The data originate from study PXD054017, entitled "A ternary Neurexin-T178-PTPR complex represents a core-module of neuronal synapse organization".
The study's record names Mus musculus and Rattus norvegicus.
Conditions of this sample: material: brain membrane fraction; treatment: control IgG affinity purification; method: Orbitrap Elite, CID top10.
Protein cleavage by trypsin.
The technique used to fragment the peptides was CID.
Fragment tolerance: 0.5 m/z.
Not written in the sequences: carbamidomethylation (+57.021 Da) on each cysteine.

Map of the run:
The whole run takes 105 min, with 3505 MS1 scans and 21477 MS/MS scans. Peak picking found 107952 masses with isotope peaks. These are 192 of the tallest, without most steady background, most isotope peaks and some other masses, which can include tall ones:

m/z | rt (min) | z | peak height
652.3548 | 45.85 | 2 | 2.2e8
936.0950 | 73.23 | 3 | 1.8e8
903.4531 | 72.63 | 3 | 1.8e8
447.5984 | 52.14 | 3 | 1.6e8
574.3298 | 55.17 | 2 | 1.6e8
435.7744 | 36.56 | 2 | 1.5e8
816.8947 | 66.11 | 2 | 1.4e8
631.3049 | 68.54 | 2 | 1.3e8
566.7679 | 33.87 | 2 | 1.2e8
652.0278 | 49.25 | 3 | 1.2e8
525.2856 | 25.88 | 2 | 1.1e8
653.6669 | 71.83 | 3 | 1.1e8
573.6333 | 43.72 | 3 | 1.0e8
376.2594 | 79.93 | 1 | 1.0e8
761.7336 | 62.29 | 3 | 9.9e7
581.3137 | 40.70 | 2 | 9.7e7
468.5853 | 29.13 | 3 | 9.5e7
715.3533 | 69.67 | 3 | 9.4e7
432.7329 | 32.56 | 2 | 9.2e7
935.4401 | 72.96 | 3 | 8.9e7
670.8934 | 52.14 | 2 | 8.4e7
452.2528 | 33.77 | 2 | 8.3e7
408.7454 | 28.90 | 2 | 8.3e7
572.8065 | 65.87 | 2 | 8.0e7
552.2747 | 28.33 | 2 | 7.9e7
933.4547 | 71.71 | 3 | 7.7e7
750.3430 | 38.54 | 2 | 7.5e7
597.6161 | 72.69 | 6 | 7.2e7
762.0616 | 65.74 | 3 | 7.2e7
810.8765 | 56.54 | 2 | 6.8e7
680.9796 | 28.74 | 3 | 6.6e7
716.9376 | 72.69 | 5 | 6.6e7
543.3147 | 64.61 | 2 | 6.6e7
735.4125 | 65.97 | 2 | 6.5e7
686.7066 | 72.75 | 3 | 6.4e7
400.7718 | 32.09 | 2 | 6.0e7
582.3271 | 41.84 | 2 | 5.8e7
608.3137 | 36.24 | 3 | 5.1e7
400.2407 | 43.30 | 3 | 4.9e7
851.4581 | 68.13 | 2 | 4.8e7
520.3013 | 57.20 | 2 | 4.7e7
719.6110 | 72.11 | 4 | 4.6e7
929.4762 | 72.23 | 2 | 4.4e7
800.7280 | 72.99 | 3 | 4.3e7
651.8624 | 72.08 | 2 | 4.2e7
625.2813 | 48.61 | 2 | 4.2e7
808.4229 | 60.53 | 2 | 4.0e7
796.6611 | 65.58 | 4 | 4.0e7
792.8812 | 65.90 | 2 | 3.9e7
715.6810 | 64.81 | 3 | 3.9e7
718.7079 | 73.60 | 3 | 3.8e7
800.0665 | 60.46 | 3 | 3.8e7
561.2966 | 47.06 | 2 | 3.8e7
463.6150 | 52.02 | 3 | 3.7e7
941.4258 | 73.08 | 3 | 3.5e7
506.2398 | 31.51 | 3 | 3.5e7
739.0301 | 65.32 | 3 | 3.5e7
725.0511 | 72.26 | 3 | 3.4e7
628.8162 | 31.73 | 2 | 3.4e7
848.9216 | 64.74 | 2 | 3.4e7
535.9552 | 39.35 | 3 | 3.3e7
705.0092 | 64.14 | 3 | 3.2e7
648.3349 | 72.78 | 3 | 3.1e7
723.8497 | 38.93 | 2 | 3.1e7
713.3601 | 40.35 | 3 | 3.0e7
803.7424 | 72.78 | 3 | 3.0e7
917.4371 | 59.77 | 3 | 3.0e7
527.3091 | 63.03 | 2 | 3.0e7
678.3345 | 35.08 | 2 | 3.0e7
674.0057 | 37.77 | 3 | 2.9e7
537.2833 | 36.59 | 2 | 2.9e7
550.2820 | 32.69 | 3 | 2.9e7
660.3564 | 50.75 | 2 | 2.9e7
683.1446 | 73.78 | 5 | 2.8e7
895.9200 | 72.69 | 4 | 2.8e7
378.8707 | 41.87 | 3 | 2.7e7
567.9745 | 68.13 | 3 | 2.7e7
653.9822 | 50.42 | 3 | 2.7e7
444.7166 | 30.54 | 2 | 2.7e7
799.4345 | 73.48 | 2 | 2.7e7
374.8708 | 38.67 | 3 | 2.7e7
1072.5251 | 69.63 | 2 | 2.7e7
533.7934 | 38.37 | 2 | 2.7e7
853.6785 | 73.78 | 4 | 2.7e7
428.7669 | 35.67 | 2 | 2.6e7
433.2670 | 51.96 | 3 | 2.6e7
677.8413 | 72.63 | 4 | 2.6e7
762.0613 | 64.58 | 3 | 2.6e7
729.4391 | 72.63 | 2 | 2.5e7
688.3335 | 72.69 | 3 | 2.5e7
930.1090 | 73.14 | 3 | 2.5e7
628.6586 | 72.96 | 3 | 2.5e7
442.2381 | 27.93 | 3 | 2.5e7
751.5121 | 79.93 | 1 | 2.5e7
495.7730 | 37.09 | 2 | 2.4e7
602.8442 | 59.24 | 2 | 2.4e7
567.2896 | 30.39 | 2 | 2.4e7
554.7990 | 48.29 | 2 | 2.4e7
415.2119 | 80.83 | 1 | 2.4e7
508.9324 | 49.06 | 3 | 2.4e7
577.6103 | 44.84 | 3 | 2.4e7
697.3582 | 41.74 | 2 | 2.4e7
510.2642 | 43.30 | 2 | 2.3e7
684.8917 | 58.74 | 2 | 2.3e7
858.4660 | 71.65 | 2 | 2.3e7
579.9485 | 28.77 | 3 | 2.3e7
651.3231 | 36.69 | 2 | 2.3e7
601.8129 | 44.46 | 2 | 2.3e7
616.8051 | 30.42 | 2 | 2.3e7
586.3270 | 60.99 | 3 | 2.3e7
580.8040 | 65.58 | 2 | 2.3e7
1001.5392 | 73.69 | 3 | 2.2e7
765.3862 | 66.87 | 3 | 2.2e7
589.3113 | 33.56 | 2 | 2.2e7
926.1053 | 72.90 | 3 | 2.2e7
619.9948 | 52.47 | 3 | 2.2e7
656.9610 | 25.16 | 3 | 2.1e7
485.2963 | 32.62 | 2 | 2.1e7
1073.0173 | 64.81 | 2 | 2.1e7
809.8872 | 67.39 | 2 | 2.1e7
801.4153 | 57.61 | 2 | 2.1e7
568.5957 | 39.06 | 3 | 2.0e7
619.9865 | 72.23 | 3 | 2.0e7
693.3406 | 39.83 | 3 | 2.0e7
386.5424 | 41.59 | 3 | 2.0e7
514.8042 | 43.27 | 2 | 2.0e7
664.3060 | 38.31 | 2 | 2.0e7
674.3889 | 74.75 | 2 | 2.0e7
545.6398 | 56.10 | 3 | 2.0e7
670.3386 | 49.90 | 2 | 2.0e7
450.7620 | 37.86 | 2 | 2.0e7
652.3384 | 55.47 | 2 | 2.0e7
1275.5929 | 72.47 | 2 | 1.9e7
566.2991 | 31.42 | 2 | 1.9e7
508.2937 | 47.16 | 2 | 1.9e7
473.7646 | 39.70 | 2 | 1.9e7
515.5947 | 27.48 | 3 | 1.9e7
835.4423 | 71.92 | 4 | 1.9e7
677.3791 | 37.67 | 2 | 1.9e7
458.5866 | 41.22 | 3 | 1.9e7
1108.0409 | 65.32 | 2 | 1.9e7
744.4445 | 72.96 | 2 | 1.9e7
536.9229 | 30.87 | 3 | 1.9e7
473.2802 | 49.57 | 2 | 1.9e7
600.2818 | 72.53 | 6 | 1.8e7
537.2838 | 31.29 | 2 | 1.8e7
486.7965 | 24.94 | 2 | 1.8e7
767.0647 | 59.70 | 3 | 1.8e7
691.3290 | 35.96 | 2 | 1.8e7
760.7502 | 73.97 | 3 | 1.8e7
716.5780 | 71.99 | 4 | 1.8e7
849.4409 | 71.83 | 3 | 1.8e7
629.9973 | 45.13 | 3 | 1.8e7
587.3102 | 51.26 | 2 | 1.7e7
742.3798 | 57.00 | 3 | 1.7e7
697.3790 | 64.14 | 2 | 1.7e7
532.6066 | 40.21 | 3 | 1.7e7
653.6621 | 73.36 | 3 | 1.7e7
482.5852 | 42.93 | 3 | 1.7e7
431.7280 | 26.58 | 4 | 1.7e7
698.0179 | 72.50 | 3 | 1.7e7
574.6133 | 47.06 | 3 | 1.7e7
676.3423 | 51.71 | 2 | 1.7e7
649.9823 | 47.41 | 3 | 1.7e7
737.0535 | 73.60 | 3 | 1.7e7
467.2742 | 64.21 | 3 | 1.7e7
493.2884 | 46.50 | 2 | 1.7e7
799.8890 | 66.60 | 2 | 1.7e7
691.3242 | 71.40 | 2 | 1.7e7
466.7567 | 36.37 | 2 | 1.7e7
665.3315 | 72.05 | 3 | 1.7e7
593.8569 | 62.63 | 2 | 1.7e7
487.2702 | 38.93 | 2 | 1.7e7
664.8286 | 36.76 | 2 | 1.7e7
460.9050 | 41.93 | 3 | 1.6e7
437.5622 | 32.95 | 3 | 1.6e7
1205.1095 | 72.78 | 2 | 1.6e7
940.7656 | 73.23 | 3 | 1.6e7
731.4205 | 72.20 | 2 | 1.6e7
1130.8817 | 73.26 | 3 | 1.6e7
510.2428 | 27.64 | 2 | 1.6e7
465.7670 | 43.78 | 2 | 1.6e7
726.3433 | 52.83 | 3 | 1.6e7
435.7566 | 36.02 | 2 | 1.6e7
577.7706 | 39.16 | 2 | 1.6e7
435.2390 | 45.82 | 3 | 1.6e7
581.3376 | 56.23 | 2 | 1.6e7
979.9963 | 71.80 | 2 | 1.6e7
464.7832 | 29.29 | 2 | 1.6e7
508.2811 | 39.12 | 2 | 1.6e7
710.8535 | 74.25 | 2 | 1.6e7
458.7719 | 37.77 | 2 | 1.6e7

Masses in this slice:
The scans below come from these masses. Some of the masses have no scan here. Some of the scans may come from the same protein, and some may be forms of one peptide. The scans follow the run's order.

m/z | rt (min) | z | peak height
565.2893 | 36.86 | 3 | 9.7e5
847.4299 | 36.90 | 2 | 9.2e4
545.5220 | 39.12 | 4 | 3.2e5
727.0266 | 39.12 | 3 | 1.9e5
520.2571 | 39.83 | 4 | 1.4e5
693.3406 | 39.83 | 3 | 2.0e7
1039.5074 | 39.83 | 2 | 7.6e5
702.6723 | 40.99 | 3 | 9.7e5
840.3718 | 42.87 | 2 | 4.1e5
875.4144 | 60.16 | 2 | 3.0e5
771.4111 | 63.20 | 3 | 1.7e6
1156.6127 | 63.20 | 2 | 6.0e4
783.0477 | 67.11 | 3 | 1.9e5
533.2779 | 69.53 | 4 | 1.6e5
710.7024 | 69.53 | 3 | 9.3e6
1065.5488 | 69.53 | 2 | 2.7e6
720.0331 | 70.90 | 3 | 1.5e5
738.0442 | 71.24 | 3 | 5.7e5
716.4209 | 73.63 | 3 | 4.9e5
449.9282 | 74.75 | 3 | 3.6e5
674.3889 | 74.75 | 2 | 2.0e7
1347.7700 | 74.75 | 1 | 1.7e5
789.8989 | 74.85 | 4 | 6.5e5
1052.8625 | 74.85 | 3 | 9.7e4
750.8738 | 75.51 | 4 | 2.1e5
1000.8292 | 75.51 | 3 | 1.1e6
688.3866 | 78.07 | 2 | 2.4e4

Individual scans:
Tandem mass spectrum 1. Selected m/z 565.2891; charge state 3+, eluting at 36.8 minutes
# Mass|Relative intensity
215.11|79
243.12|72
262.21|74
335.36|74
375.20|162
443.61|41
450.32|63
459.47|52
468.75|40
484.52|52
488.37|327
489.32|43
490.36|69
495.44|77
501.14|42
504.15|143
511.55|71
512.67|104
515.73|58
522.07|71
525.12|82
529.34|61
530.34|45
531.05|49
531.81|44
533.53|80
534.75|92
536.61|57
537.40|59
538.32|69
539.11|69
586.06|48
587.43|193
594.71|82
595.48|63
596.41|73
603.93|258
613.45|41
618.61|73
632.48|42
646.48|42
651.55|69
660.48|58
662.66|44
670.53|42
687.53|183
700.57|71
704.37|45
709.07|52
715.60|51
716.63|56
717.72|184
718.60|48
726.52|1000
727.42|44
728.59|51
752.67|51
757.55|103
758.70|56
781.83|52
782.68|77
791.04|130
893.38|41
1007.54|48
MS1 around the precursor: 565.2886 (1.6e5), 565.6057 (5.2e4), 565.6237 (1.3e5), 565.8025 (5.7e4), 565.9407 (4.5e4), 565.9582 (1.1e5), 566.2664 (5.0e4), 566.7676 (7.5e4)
Assignments:
ion	m/z
y2 +SR	262.21
y3 +L	375.20
y4 +I	488.37
y6 +QA	687.53
y11^2	618.61
y13^2 +SE	726.52
y14^2 +E	791.04
b2 +LE	243.12
b5 +SEH	596.41
b9	1007.54
b9^2	504.15
b11^2 +QA	603.93
b12^2 +I	660.48
b11-18^2	594.71
y13-18^2 or y13-17^2	717.72
y4 13C	489.32
Hits:
* LESEHPDQAQAILSR: 0.99
From: Spectrin beta chain, non-erythrocytic 1 (Sptbn1, Q62261, Mus musculus)

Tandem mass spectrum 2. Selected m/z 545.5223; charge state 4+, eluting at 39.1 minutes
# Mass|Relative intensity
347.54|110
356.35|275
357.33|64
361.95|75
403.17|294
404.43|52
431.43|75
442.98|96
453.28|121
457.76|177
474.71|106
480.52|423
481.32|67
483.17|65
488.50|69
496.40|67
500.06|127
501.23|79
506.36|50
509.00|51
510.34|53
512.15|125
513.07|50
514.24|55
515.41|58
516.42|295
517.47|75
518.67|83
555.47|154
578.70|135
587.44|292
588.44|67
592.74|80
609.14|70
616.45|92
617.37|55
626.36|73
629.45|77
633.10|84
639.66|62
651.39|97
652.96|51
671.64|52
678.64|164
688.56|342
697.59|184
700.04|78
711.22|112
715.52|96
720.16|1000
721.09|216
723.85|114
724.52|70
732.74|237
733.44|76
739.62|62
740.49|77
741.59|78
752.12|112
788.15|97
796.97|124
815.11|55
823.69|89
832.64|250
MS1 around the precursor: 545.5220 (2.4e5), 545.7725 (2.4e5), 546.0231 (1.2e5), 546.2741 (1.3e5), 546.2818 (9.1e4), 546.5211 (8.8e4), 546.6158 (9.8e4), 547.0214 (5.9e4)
Assignments:
ion	m/z
y3 +LS[Formyl]R	403.17
y4 +I	516.42
y5 +A	587.44
y6 +Q	715.52
y9^2 +DQA	515.41
y13^2	740.49
b13^2	732.74
b14^2 +Q	796.97
b15^2 +A	832.64
y4 13C	517.47
y5 13C	588.44
Hits:
* EAEKLESEHPDQAQAILS[Formyl]R: 0.85
From: Spectrin beta chain, non-erythrocytic 1 (Sptbn1, Q62261, Mus musculus)

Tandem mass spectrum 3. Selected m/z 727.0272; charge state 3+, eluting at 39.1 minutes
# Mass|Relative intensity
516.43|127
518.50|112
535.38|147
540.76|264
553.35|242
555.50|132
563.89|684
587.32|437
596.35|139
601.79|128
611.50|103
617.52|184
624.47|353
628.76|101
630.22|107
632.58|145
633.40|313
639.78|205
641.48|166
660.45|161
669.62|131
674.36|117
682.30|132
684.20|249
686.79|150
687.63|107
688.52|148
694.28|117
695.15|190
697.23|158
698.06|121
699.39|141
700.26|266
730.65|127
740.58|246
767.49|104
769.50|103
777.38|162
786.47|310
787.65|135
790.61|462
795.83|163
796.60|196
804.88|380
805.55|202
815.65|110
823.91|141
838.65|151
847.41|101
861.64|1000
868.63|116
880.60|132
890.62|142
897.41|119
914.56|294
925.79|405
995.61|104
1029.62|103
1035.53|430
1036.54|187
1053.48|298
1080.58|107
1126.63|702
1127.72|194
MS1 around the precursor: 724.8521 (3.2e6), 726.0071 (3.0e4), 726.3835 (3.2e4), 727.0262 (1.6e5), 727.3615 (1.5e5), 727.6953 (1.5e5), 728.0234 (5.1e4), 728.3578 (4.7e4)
Same neutral mass as scan 2, at another charge and at about the same time. Shared peaks include scan 2's y4, y5 and y13^2.
Assignments:
ion	m/z
y4	516.43
y5 +A	587.32
y7 +AQ	786.47
y8 +Q	914.56
y9 +D	1029.62
y10 +P	1126.63
y10^2	563.89
y11^2 +H	632.58
y13^2 +SE	740.58
y14^2 +E	804.88
y15^2 +L	861.64
y16^2 +K	925.79
b9	1053.48
b11^2 +PD	633.40
b5-18	553.35
b9-18	1035.53
b11-18^2	624.47
b12^2 or y12^2	697.23
y7 13C	787.65
b9-18 13C	1036.54
y10 13C	1127.72
Hits:
* EAEKLESEHPDQAQAILS[Formyl]R: 0.85
From: Spectrin beta chain, non-erythrocytic 1 (Sptbn1, Q62261, Mus musculus)

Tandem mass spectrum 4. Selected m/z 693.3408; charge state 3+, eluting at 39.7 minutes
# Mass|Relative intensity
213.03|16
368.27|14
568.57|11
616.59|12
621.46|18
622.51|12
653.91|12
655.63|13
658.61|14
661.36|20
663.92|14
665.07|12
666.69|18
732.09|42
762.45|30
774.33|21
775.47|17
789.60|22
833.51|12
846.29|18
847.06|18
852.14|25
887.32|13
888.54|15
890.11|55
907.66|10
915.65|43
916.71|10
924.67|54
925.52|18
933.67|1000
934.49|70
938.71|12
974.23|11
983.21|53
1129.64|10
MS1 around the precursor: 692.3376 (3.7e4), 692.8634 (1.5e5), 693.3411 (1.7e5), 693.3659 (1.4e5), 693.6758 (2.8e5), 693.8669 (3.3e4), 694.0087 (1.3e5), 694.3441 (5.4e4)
Assignments:
ion	m/z
y7	762.45
y13^2	732.09
y14^2 +D	789.60
y16^2 +SN	890.11
y17^2 +S	933.67
y18^2 +V	983.21
y17-18^2	924.67
Hits:
* IVSSNDVGHDEYSTQSLVK: 0.99
From: Spectrin beta chain, non-erythrocytic 1 (Sptbn1, Q62261, Mus musculus)

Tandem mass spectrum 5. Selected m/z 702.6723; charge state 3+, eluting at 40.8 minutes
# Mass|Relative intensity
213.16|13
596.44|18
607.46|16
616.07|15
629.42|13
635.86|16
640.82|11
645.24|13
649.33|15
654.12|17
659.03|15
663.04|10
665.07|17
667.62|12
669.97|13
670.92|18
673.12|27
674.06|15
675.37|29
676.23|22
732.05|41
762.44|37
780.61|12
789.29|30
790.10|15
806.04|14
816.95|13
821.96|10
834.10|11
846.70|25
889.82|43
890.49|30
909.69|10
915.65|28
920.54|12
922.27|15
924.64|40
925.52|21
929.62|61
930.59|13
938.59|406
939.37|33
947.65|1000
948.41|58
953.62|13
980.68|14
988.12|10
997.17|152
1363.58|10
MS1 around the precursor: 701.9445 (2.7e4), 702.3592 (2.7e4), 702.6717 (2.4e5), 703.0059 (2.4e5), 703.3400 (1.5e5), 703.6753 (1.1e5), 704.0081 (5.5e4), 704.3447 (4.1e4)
Compared with scan 4, the neutral mass is about 27.99 Da heavier. The peaks in common include that scan's y7, y13^2, y14^2 and y16^2. Moved by the same mass, divided by the ion's charge: that scan's y17^2 to 947.65, y18^2 to 997.17.
Assignments:
ion	m/z
y6	675.37
y7 +S	762.44
y13^2	732.05
y14^2 +D	789.29
y15^2 +N	846.70
y16^2 +S	889.82
y17^2 +S[Formyl]	947.65
y18^2 +V	997.17
y17-18^2	938.59
Hits:
* IVS[Formyl]SNDVGHDEYSTQSLVK: 0.80
* IVSS[Formyl]NDVGHDEYSTQSLVK: 0.10
From: Spectrin beta chain, non-erythrocytic 1 (Sptbn1, Q62261, Mus musculus)

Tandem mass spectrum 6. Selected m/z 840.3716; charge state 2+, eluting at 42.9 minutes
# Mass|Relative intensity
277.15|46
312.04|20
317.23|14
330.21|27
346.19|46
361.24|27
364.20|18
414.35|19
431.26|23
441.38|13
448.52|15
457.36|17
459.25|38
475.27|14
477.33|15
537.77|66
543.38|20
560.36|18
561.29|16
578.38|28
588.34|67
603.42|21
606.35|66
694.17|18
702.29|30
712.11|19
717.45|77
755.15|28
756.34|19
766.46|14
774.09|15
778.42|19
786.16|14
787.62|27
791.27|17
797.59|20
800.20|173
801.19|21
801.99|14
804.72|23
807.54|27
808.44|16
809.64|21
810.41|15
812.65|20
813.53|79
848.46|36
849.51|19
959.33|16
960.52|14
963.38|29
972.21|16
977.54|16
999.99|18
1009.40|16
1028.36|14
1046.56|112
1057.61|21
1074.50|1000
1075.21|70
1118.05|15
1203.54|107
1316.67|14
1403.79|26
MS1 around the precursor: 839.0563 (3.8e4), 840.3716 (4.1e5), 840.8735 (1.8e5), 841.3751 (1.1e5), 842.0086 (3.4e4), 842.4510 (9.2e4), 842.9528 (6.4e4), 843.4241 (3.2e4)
Assignments:
ion	m/z
y3 +AS[Formyl]R	361.24
y5 +NQ	603.42
y6 +N	717.45
y7 +M	848.46
y9 +PE	1074.50
y9^2	537.77
y10 +E	1203.54
y12 +SL	1403.79
y12^2	702.29
b2 +FE	277.15
b5 +SLE	606.35
b8 +PEM	963.38
y9-17	1057.61
b3-18	346.19
b4-18	459.25
b5-18	588.34
a5	578.38
y7 13C	849.51
Hits:
* FESLEPEMNNQAS[Formyl]R: 0.85
From: Spectrin beta chain, non-erythrocytic 1 (Sptbn1, Q62261, Mus musculus)

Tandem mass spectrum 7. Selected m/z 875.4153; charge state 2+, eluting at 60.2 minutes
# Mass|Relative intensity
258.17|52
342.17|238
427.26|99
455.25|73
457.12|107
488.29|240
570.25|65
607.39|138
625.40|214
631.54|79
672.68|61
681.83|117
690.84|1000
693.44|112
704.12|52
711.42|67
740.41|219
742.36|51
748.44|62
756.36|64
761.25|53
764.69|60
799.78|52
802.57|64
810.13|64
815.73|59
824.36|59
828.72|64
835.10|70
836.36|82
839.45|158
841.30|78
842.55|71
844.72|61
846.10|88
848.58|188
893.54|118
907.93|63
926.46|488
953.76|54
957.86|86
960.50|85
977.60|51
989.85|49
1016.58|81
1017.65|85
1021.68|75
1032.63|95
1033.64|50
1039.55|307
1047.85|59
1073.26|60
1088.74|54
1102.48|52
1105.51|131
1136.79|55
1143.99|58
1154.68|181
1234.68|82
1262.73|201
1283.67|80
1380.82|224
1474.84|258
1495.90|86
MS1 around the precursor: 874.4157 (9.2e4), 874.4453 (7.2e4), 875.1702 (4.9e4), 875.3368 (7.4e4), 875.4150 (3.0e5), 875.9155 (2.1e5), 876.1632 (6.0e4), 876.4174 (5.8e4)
Assignments:
ion	m/z
y4	488.29
y5 +H	625.40
y6 +D	740.41
y7 +V	839.45
y8 +S	926.46
y9 +I	1039.55
y10 +D	1154.68
y11 +E	1283.67
y12 +P	1380.82
y12^2	690.84
y13 +D	1495.90
y13^2	748.44
b6	711.42
b7 +I	824.36
b11	1262.73
b13 +PD	1474.84
y2-18	258.17
y5-18	607.39
y9-18	1021.68
b6-18	693.44
b8-18	893.54
a3	342.17
a11	1234.68
Hits:
* [Formyl]-LLDPEDISVDHPDEK: 0.85
From: Spectrin beta chain, non-erythrocytic 1 (Sptbn1, Q62261, Mus musculus)

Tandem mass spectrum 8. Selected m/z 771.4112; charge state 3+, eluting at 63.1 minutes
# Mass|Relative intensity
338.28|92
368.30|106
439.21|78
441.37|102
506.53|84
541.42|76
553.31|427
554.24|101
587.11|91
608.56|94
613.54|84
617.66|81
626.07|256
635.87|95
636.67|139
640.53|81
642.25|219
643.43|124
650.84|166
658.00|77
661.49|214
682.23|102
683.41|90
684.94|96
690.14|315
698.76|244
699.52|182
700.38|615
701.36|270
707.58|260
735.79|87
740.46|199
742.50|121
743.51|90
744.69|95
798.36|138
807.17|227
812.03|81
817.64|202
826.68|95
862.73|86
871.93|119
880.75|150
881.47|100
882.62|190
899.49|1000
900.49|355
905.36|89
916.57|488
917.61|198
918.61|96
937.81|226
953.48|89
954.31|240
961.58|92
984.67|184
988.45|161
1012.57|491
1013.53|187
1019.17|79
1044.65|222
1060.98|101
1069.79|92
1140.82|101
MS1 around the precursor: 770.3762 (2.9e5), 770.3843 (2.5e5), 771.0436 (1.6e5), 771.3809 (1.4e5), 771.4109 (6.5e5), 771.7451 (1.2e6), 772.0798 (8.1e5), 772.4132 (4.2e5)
Assignments:
ion	m/z
y2 +YR	338.28
y3 +T	439.21
y4 +N	553.31
y5 +F	700.38
y7 +QA	899.49
y8 +L	1012.57
y14^2	826.68
y18^2	1019.17
b6	661.49
b9 +VGV	916.57
b10 +Q	1044.65
b11^2 +Q	587.11
b12^2 +Q	650.84
b13^2 +L	707.58
b15^2 +QA	807.17
b16^2 +F	880.75
b17^2 +N	937.81
b19^2 +TY	1069.79
y7-18	881.47
b7-18	742.50
b8 or y14-18^2	817.64
y4 13C	554.24
y5 13C	701.36
y7 13C	900.49
b9 13C	917.61
y8 13C	1013.53
Hits:
* KFANSLVGVQQQLQAFNTYR: 0.99
From: Spectrin beta chain, non-erythrocytic 1 (Sptbn1, Q62261, Mus musculus)

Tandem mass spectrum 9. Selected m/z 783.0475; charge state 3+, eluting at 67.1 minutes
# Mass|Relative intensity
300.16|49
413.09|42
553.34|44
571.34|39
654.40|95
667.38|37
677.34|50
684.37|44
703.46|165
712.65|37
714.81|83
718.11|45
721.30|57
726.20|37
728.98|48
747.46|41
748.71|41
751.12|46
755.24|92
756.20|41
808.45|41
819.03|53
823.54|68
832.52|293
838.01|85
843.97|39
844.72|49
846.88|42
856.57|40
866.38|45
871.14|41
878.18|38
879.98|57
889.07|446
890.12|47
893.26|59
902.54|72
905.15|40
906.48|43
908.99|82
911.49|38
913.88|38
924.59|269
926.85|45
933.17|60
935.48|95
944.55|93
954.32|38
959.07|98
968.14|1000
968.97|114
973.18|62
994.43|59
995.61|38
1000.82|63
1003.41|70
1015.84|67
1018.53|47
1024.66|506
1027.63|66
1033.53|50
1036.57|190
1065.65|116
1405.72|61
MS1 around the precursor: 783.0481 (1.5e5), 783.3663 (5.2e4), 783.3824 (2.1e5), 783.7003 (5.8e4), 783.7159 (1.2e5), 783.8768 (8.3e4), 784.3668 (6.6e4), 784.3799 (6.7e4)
Assignments:
ion	m/z
y6	808.45
y13^2	832.52
y14^2 +L	889.07
y15^2 +A	924.59
y16^2 +S	968.14
y17^2 +L	1024.66
b3 +DAL	300.16
b4 +L	413.09
b6 +SA	571.34
b7 +L	684.37
b18^2	1036.57
y16-18^2	959.07
b6-18	553.34
Hits:
* DALLSALSIQNYHLECNET[Formyl]K: 0.30
* DALLSALS[Formyl]IQNYHLECNETK: 0.05
From: Spectrin beta chain, non-erythrocytic 1 (Sptbn1, Q62261, Mus musculus), if the peptide is right

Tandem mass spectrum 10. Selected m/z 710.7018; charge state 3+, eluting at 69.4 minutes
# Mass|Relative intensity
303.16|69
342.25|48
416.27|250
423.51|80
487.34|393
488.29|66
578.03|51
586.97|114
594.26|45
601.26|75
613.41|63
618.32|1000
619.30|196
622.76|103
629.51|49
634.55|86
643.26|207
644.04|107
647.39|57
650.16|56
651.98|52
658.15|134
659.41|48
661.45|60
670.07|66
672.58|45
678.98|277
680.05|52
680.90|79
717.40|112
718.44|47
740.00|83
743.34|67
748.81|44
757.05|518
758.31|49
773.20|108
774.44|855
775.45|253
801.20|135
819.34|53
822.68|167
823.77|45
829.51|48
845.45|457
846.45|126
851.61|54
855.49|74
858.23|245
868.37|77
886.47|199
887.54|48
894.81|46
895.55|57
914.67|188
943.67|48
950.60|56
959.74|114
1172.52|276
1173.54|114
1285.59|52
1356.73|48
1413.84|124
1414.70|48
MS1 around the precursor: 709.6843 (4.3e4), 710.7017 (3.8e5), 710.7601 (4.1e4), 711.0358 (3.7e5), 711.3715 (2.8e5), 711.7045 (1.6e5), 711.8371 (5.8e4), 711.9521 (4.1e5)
Assignments:
ion	m/z
y2 +QR	303.16
y3 +L	416.27
y4 +A	487.34
y5 +M	618.32
y6 +V	717.40
y7 +G	774.44
y8 +A	845.45
y11^2 +NDL	594.26
y12^2 +G	622.76
y15^2 +QDL	801.20
y16^2 +T	851.61
y18^2 +ES	959.74
b3 +VIE	342.25
b8	886.47
b11 +GND	1172.52
b11^2	586.97
b12 +L	1285.59
b12^2	643.26
b13 +A	1356.73
b13^2	678.98
b15^2 +GV	757.05
b16^2 +M	822.68
b17^2 +A	858.23
b18^2 +L	914.67
y5-17	601.26
y18-18^2	950.60
b8-18	868.37
b12-18^2	634.55
y4 13C	488.29
y5 13C	619.30
y6 13C	718.44
y7 13C	775.45
y8 13C	846.45
b8 13C	887.54
b11 13C	1173.54
Hits:
* VIESTQDLGNDLAGVMALQR: 0.99
From: Spectrin beta chain, non-erythrocytic 1 (Sptbn1, Q62261, Mus musculus)

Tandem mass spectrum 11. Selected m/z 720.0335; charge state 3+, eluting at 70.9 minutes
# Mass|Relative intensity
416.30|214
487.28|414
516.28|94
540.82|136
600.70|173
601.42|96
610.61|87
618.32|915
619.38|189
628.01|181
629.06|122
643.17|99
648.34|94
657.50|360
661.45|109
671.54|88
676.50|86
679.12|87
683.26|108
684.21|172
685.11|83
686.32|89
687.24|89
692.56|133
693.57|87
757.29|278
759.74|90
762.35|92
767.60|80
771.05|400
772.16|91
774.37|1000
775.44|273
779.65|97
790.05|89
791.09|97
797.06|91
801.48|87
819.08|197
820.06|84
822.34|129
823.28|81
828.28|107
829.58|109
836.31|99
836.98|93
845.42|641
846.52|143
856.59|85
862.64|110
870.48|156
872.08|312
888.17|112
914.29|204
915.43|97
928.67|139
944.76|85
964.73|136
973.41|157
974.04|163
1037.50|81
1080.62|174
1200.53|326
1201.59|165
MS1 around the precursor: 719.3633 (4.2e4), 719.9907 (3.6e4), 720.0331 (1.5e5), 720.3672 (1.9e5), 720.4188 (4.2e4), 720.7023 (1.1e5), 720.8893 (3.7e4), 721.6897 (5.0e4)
Assignments:
ion	m/z
y3 +LQR	416.30
y4 +A	487.28
y5 +M	618.32
y7 +GV	774.37
y8 +A	845.42
y18^2	973.41
b6	686.32
b11	1200.53
b11^2	600.70
b12^2 +L	657.50
b15^2 +AGV	771.05
b16^2 +M	836.31
b17^2 +A	872.08
b18^2 +L	928.67
y5 13C	619.38
y7 13C	775.44
y8 13C	846.52
b11 13C	1201.59
Hits:
* VIES[Formyl]TQDLGNDLAGVMALQR: 0.40
* VIEST[Formyl]QDLGNDLAGVMALQR: 0.30
* [Formyl]-VIESTQDLGNDLAGVMALQR: 0.10
From: Spectrin beta chain, non-erythrocytic 1 (Sptbn1, Q62261, Mus musculus)

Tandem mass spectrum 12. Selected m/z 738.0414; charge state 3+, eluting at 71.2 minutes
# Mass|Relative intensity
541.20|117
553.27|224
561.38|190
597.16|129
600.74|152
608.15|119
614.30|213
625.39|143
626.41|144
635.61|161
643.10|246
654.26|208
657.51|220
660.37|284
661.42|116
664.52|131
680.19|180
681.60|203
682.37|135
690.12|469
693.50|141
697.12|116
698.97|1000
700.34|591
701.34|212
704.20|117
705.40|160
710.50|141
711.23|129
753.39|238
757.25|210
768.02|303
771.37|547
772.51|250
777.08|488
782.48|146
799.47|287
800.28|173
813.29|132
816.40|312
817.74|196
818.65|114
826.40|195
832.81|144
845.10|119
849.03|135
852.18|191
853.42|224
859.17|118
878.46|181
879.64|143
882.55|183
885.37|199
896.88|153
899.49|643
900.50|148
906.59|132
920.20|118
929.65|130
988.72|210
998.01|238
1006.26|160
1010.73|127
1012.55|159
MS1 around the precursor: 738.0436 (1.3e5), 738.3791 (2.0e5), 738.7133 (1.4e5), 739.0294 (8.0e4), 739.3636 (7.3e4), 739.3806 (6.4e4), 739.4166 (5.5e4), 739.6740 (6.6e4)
Compared with scan 8, this peptide measures about 100.11 Da lighter. Shared peaks include that scan's y4, y5, y7, y8 and y14^2. Moved by the same mass, divided by the ion's charge: that scan's b9 to 816.40 (b8 here), b13^2 to 657.51 (b12^2 here).
Assignments:
ion	m/z
y4	553.27
y5 +F	700.34
y6 +A	771.37
y7 +Q	899.49
y8 +L	1012.55
y11^2 +QQQ	698.97
y13^2 +GV	777.08
y14^2 +V	826.40
b6	660.37
b8 +GV	816.40
b12^2	657.51
y6-18	753.39
b6 13C	661.42
y5 13C	701.34
y6 13C	772.51
y7 13C	900.50
Hits:
* [Formyl]-FANSLVGVQQQLQAFNTYR: 0.50
* FANS[Formyl]LVGVQQQLQAFNTYR: 0.35
From: Spectrin beta chain, non-erythrocytic 1 (Sptbn1, Q62261, Mus musculus)

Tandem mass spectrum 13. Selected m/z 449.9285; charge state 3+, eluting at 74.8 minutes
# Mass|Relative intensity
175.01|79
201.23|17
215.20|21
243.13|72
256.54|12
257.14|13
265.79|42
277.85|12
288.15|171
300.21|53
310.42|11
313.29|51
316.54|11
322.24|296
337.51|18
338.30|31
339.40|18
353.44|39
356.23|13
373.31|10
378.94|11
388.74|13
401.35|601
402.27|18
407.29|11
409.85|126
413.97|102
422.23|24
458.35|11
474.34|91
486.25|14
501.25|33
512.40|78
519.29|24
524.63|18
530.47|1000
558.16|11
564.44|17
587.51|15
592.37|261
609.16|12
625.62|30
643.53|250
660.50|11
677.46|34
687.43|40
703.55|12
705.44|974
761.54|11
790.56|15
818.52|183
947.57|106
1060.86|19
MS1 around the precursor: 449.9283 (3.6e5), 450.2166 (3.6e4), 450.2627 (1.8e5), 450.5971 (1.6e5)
Assignments:
ion	m/z
y2 +LR	288.15
y3 +L	401.35
y4 +E	530.47
y4^2	265.79
y5 +L	643.53
y5^2	322.24
b2 +LW	300.21
b3^2 +E	215.20
b4 +Y	592.37
b5 +L	705.44
b5^2	353.44
b6 +L	818.52
b6^2	409.85
b7 +E	947.57
b7^2	474.34
y4-18	512.40
y5-18^2	313.29
b5-18	687.43
y3 13C	402.27
Hits:
* LWEYLLELLR: 0.99
From: Spectrin beta chain, non-erythrocytic 1 (Sptbn1, Q62261, Mus musculus)

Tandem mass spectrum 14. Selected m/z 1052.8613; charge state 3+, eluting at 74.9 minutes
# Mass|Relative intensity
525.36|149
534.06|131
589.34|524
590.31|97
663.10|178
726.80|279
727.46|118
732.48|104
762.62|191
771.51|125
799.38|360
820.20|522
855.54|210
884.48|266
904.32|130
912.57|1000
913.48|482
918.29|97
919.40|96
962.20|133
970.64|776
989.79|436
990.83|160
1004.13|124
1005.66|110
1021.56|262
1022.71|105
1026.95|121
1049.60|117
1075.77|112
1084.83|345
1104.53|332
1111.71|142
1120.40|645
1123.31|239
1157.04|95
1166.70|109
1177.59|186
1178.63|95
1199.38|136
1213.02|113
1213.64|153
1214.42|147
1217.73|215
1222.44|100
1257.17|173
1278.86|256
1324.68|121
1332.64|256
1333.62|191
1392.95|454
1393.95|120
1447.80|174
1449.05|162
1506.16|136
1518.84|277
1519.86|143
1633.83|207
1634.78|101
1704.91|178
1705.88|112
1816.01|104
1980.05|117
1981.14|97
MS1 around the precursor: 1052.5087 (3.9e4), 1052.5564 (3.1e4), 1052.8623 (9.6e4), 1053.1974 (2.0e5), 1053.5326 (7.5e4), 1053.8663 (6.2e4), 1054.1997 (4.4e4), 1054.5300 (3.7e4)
Assignments:
ion	m/z
y6	732.48
y8 +AW	989.79
y9 +D	1104.53
y10 +I	1217.73
y11 +D	1332.64
y12 +D	1447.80
y13 +A	1518.84
y14 +D	1633.83
y15 +A	1704.91
y17 +FQ	1980.05
y19^2 +HQ	1123.31
b7	799.38
b8 +L	912.57
b9 +H	1049.60
b9^2	525.36
b10 +Q	1177.59
b10^2	589.34
b11 +F	1324.68
b11^2	663.10
b13^2 +QA	762.62
b14^2 +D	820.20
b15^2 +A	855.54
b17^2 +DD	970.64
b18^2 +I	1026.95
b19^2 +D	1084.83
b20^2 +A	1120.40
b21^2 +W	1213.02
b22^2 +M	1278.86
b24^2 +LD	1392.95
b25^2 +I	1449.05
b26^2 +L	1506.16
b19-18^2	1075.77
a7	771.51
b8 13C	913.48
b10 13C	1178.63
y11 13C	1333.62
y13 13C	1519.86
y14 13C	1634.78
y15 13C	1705.88
y17 13C	1981.14
Hits:
* RLEEASLLHQFQADADDIDAWMLDILK: 0.99
From: Spectrin beta chain, non-erythrocytic 1 (Sptbn1, Q62261, Mus musculus)

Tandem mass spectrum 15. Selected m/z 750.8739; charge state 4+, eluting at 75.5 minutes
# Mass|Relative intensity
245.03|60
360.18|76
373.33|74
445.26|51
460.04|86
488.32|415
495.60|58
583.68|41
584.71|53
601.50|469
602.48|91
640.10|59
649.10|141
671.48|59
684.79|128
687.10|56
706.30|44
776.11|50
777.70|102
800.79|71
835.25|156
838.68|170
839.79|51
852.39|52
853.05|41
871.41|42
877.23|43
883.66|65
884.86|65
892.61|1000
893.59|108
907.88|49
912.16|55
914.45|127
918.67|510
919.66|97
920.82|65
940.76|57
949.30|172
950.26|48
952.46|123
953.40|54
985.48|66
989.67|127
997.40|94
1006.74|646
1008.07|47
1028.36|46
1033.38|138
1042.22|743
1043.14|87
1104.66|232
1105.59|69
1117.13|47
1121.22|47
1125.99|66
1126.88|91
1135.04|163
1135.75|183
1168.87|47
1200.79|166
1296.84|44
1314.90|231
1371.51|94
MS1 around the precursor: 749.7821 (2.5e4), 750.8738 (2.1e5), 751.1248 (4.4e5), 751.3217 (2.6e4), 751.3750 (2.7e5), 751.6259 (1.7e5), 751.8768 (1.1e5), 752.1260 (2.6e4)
Relative to scan 14, this peptide measures about 156.10 Da lighter. Recurring here: scan 14's y8 and y9. Shifted by that mass, divided by the ion's charge: that scan's b13^2 to 684.79 (b12^2 here), b15^2 to 777.70 (b14^2 here), b17^2 to 892.61 (b16^2 here), b18^2 to 949.30 (b17^2 here), b19^2 to 1006.74 (b18^2 here).
Assignments:
ion	m/z
y3 +ILK	373.33
y4 +D	488.32
y5 +L	601.50
y7 +WM	918.67
y7^2	460.04
y8 +A	989.67
y8^2	495.60
y9 +D	1104.66
y15^2	853.05
b11	1296.84
b11^2	649.10
b12^2 +A	684.79
b14^2 +DA	777.70
b15^2 +D	835.25
b16^2 +D	892.61
b17^2 +I	949.30
b18^2 +D	1006.74
b19^2 +A	1042.22
b20^2 +W	1135.04
b21^2 +M	1200.79
b23^2 +LD	1314.90
b24^2 +I	1371.51
b16-18^2	883.66
b19-18^2 or b19-17^2	1033.38
y5 13C	602.48
y7 13C	919.66
y9 13C	1105.59
Hits:
* LEEASLLHQFQADADDIDAWMLDILK: 0.99
From: Spectrin beta chain, non-erythrocytic 1 (Sptbn1, Q62261, Mus musculus)

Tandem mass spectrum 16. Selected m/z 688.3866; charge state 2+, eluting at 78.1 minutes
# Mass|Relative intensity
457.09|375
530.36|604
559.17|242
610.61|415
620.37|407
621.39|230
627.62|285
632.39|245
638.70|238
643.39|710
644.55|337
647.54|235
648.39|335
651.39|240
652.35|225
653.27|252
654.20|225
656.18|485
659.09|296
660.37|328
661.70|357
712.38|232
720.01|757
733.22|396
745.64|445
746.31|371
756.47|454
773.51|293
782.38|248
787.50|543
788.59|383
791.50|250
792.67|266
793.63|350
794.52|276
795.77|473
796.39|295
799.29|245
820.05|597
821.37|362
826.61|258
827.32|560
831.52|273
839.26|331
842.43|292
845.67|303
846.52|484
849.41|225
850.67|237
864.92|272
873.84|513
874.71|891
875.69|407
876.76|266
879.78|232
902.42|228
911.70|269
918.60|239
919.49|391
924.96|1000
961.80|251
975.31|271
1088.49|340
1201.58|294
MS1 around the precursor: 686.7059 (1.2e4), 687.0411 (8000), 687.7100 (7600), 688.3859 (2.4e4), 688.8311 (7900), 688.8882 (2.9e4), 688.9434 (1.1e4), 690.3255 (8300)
Against scan 13, the neutral mass is about 27.99 Da heavier. Shared peaks include scan 13's y4 and y5. Shifted by that mass: scan 13's b4 to 620.37, b5 to 733.22, b6 to 846.52, b7 to 975.31.
Assignments:
ion	m/z
y4	530.36
y5 +L	643.39
y6 +L	756.47
y7 +Y	919.49
b3 +[Formyl]-LWE	457.09
b4 +Y	620.37
b5 +L	733.22
b6 +L	846.52
b7 +E	975.31
b8 +L	1088.49
b9 +L	1201.58
y7-17	902.42
y5 13C	644.55
Hits:
* [Formyl]-LWEYLLELLR: 0.90
From: Spectrin beta chain, non-erythrocytic 1 (Sptbn1, Q62261, Mus musculus)

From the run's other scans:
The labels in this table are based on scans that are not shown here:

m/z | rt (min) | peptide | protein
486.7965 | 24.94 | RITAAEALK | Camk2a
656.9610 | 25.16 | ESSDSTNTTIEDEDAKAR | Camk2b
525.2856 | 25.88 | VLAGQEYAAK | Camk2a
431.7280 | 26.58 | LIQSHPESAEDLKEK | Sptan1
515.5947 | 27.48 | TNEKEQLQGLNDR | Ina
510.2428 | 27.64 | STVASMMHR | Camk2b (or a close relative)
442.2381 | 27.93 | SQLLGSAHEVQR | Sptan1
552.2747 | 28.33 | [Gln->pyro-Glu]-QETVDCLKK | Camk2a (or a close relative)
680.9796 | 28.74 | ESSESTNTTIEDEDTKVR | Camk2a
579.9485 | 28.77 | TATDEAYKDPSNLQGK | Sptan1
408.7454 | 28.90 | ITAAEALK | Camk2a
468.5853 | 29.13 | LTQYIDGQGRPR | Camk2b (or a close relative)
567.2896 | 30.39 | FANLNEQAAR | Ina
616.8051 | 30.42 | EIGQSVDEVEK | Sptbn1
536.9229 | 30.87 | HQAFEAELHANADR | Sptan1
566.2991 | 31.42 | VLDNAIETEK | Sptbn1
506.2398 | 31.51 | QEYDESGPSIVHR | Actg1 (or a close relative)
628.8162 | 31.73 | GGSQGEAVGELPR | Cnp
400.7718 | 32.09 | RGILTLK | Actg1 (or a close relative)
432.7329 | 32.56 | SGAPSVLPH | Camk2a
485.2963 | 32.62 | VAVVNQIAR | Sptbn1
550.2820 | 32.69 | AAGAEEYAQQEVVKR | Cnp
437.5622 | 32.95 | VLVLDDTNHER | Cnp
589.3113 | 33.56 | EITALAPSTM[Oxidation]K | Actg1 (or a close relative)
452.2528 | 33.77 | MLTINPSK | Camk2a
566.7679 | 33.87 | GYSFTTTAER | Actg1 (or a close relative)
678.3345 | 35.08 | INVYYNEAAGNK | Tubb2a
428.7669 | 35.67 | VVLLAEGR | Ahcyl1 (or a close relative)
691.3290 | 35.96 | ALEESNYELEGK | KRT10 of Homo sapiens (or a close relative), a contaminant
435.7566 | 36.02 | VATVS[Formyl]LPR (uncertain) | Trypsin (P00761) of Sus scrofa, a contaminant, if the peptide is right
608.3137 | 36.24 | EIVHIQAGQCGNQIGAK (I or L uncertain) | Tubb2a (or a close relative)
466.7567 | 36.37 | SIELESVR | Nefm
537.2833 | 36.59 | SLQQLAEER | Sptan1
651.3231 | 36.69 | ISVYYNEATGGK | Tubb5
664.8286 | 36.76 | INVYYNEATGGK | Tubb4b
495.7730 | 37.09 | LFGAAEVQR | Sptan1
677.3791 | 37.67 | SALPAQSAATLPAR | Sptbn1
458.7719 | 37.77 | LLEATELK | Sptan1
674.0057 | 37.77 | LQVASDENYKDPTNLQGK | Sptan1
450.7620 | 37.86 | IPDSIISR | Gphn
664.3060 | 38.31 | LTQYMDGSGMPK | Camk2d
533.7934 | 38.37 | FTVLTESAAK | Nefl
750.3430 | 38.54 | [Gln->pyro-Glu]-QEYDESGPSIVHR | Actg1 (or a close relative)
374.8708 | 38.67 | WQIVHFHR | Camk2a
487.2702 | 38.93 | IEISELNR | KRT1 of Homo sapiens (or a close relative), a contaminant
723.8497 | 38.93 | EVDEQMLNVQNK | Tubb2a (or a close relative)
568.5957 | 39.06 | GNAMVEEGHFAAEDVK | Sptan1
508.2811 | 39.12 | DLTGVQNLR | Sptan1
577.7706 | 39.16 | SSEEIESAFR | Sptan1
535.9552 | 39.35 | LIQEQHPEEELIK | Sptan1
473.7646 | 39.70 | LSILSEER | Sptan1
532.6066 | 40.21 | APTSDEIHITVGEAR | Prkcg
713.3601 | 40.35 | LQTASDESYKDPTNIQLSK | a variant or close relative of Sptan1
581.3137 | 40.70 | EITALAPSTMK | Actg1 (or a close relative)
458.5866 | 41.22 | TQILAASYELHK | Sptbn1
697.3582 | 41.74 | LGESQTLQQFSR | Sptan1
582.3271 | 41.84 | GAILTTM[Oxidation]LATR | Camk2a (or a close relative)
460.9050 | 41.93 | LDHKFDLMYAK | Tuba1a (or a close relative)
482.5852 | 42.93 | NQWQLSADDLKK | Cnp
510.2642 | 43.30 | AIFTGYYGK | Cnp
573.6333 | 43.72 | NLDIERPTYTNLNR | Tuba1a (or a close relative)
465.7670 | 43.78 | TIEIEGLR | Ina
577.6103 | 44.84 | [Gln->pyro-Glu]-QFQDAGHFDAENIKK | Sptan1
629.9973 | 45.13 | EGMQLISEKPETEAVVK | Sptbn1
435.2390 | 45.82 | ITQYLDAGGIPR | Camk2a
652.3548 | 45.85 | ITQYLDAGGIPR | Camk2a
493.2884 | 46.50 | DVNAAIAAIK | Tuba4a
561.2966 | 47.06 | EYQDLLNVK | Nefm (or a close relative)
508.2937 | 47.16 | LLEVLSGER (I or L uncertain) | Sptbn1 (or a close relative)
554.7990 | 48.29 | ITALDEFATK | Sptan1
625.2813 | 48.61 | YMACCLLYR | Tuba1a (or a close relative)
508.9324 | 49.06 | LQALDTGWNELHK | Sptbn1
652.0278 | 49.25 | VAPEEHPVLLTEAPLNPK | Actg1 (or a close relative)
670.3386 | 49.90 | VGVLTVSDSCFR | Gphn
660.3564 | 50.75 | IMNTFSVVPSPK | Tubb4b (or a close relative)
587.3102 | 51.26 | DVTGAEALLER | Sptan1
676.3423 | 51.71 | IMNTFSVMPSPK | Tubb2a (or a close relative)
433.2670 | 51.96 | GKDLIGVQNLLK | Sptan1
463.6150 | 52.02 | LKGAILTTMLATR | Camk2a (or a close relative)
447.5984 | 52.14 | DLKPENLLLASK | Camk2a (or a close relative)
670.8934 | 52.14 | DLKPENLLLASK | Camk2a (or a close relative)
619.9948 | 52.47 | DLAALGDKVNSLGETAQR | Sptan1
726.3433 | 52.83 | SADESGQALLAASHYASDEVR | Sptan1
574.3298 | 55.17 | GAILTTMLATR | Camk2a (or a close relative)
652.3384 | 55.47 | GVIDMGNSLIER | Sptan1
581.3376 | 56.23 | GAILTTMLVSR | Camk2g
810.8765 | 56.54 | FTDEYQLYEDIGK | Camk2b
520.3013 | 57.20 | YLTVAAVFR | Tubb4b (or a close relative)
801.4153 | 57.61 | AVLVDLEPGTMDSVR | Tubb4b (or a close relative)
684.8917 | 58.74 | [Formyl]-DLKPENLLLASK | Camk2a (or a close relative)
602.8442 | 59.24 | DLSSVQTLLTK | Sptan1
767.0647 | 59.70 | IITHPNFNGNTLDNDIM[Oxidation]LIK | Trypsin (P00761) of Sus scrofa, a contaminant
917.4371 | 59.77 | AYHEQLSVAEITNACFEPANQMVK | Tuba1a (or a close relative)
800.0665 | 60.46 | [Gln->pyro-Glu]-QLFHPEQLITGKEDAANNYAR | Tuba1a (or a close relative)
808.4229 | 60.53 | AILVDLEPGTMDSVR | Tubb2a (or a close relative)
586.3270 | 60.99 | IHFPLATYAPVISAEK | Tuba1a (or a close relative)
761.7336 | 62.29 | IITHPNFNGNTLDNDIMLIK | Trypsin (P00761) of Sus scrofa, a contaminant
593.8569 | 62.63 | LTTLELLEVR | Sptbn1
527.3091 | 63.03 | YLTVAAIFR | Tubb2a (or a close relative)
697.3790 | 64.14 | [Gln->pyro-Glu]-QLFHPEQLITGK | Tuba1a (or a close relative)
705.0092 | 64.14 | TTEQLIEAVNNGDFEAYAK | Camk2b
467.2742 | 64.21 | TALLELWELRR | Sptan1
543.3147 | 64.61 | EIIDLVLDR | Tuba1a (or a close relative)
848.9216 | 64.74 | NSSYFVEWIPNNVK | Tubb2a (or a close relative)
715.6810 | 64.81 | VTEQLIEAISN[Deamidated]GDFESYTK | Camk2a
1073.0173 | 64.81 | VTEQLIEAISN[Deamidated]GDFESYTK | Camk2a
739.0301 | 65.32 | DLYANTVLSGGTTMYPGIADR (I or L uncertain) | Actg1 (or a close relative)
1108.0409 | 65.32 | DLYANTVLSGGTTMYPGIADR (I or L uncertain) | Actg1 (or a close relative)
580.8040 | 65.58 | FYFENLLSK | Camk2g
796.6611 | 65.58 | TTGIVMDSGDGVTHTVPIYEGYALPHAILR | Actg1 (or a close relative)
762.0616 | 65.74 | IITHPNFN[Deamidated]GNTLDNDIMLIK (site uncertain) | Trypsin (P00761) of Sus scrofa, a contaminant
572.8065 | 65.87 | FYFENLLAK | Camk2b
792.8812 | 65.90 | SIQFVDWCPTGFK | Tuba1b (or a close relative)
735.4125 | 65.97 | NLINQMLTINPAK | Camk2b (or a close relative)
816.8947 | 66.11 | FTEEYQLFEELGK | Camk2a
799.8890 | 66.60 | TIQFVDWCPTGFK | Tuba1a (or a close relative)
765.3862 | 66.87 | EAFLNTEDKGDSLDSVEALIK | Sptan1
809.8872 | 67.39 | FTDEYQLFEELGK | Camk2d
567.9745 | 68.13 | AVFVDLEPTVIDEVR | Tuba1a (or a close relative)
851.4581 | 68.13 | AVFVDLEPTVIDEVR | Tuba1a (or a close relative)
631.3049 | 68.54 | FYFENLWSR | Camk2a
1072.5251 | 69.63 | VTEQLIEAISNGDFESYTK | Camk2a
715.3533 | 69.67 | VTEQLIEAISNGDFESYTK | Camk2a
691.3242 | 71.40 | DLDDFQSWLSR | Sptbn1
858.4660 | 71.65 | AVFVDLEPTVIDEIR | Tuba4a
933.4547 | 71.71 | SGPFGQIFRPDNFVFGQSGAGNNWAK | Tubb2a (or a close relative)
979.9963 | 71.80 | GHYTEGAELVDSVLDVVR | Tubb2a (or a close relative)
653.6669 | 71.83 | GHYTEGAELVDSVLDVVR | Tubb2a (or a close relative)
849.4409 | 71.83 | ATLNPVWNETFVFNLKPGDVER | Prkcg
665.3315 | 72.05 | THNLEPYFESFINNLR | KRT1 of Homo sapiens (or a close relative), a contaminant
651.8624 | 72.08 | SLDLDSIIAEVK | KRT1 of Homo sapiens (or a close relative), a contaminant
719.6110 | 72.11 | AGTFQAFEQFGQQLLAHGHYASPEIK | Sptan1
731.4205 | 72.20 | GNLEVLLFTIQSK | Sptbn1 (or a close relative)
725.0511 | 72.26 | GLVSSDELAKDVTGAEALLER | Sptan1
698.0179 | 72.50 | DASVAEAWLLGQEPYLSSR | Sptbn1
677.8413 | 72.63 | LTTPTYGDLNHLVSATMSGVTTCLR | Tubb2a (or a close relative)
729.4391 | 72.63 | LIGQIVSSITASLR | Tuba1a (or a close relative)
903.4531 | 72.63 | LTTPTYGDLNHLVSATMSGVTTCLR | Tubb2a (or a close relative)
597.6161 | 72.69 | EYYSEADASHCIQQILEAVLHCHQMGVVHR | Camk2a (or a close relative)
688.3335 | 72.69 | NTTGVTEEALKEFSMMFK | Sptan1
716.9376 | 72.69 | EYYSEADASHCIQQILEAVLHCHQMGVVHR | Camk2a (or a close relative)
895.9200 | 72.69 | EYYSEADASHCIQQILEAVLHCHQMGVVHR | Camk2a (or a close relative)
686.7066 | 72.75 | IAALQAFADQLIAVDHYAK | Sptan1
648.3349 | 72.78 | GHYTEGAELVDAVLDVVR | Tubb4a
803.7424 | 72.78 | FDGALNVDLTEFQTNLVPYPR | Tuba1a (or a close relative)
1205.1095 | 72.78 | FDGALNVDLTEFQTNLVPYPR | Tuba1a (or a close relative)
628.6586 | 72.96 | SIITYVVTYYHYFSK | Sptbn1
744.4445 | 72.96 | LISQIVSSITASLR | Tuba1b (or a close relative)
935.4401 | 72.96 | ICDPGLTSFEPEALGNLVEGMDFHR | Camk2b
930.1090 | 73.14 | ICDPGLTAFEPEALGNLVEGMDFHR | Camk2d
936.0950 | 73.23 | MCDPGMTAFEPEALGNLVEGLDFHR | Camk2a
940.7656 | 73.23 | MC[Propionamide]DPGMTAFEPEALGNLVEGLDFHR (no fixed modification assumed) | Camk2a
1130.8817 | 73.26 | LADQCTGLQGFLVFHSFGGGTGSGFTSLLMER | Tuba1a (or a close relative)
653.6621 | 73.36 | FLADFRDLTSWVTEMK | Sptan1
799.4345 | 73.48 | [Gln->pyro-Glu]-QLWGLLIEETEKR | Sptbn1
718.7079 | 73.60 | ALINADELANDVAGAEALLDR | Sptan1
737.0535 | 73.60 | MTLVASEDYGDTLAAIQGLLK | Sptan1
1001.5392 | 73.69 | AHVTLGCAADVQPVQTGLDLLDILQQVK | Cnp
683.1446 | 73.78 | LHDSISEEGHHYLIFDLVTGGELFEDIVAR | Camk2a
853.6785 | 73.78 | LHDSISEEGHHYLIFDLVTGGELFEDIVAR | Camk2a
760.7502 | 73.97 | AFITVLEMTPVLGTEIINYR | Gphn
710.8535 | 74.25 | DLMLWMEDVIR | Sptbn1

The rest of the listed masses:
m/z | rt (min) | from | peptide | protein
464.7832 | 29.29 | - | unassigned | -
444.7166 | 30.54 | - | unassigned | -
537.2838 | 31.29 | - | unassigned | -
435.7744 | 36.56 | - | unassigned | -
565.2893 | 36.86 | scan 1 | LESEHPDQAQAILSR | Sptbn1
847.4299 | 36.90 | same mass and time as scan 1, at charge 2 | LESEHPDQAQAILSR | Sptbn1
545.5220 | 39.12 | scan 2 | EAEKLESEHPDQAQAILS[Formyl]R | Sptbn1
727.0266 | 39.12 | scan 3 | EAEKLESEHPDQAQAILS[Formyl]R | Sptbn1
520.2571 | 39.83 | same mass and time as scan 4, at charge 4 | IVSSNDVGHDEYSTQSLVK | Sptbn1
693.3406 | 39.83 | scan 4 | IVSSNDVGHDEYSTQSLVK | Sptbn1
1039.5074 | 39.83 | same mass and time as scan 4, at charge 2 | IVSSNDVGHDEYSTQSLVK | Sptbn1
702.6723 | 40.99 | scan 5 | IVS[Formyl]SNDVGHDEYSTQSLVK (site uncertain) | Sptbn1
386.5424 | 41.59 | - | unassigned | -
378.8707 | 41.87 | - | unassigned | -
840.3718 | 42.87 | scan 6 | FESLEPEMNNQAS[Formyl]R | Sptbn1
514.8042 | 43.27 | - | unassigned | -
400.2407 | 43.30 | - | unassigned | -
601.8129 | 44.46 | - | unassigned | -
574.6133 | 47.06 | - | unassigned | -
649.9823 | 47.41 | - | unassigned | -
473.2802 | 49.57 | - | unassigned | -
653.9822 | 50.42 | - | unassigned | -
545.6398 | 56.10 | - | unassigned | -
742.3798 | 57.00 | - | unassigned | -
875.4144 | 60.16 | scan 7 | [Formyl]-LLDPEDISVDHPDEK | Sptbn1
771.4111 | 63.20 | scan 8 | KFANSLVGVQQQLQAFNTYR | Sptbn1
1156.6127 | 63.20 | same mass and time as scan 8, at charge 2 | KFANSLVGVQQQLQAFNTYR | Sptbn1
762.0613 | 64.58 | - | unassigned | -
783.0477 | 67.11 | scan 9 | DALLSALSIQNYHLECNET[Formyl]K (only a guess) | Sptbn1, if the peptide is right
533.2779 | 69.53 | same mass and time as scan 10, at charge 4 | VIESTQDLGNDLAGVMALQR | Sptbn1
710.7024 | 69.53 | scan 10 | VIESTQDLGNDLAGVMALQR | Sptbn1
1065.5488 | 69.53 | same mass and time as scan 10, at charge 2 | VIESTQDLGNDLAGVMALQR | Sptbn1
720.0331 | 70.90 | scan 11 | VIES[Formyl]TQDLGNDLAGVMALQR (site uncertain) | Sptbn1
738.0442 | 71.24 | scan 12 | [Formyl]-FANSLVGVQQQLQAFNTYR (site uncertain) | Sptbn1
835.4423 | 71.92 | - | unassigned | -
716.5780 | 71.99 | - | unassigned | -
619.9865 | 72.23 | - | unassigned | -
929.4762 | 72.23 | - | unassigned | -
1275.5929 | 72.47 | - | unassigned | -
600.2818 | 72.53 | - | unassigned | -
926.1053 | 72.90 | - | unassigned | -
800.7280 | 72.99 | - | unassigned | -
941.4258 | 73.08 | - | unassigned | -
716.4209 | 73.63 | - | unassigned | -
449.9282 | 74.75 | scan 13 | LWEYLLELLR | Sptbn1
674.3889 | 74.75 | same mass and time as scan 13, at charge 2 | LWEYLLELLR | Sptbn1
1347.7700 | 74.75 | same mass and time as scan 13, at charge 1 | LWEYLLELLR | Sptbn1
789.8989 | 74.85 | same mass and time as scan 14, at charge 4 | RLEEASLLHQFQADADDIDAWMLDILK | Sptbn1
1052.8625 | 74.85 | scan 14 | RLEEASLLHQFQADADDIDAWMLDILK | Sptbn1
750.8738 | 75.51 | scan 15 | LEEASLLHQFQADADDIDAWMLDILK | Sptbn1
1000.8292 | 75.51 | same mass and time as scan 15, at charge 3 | LEEASLLHQFQADADDIDAWMLDILK | Sptbn1
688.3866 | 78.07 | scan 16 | [Formyl]-LWEYLLELLR | Sptbn1
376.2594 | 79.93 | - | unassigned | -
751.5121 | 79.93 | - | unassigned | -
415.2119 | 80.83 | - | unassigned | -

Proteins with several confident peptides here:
- Scans 1, 2, 3, 4, 5, 6, 7, 8, 10, 11, 12, 13, 14, 15 and 16: 11 peptides of Spectrin beta chain, non-erythrocytic 1 (Sptbn1, Q62261, Mus musculus). These scans cover residues 250-264, 329-348, 509-518, 739-784, 891-904, 977-996 and 1018-1036 of its 2363 residues. Scan 9 may belong here too.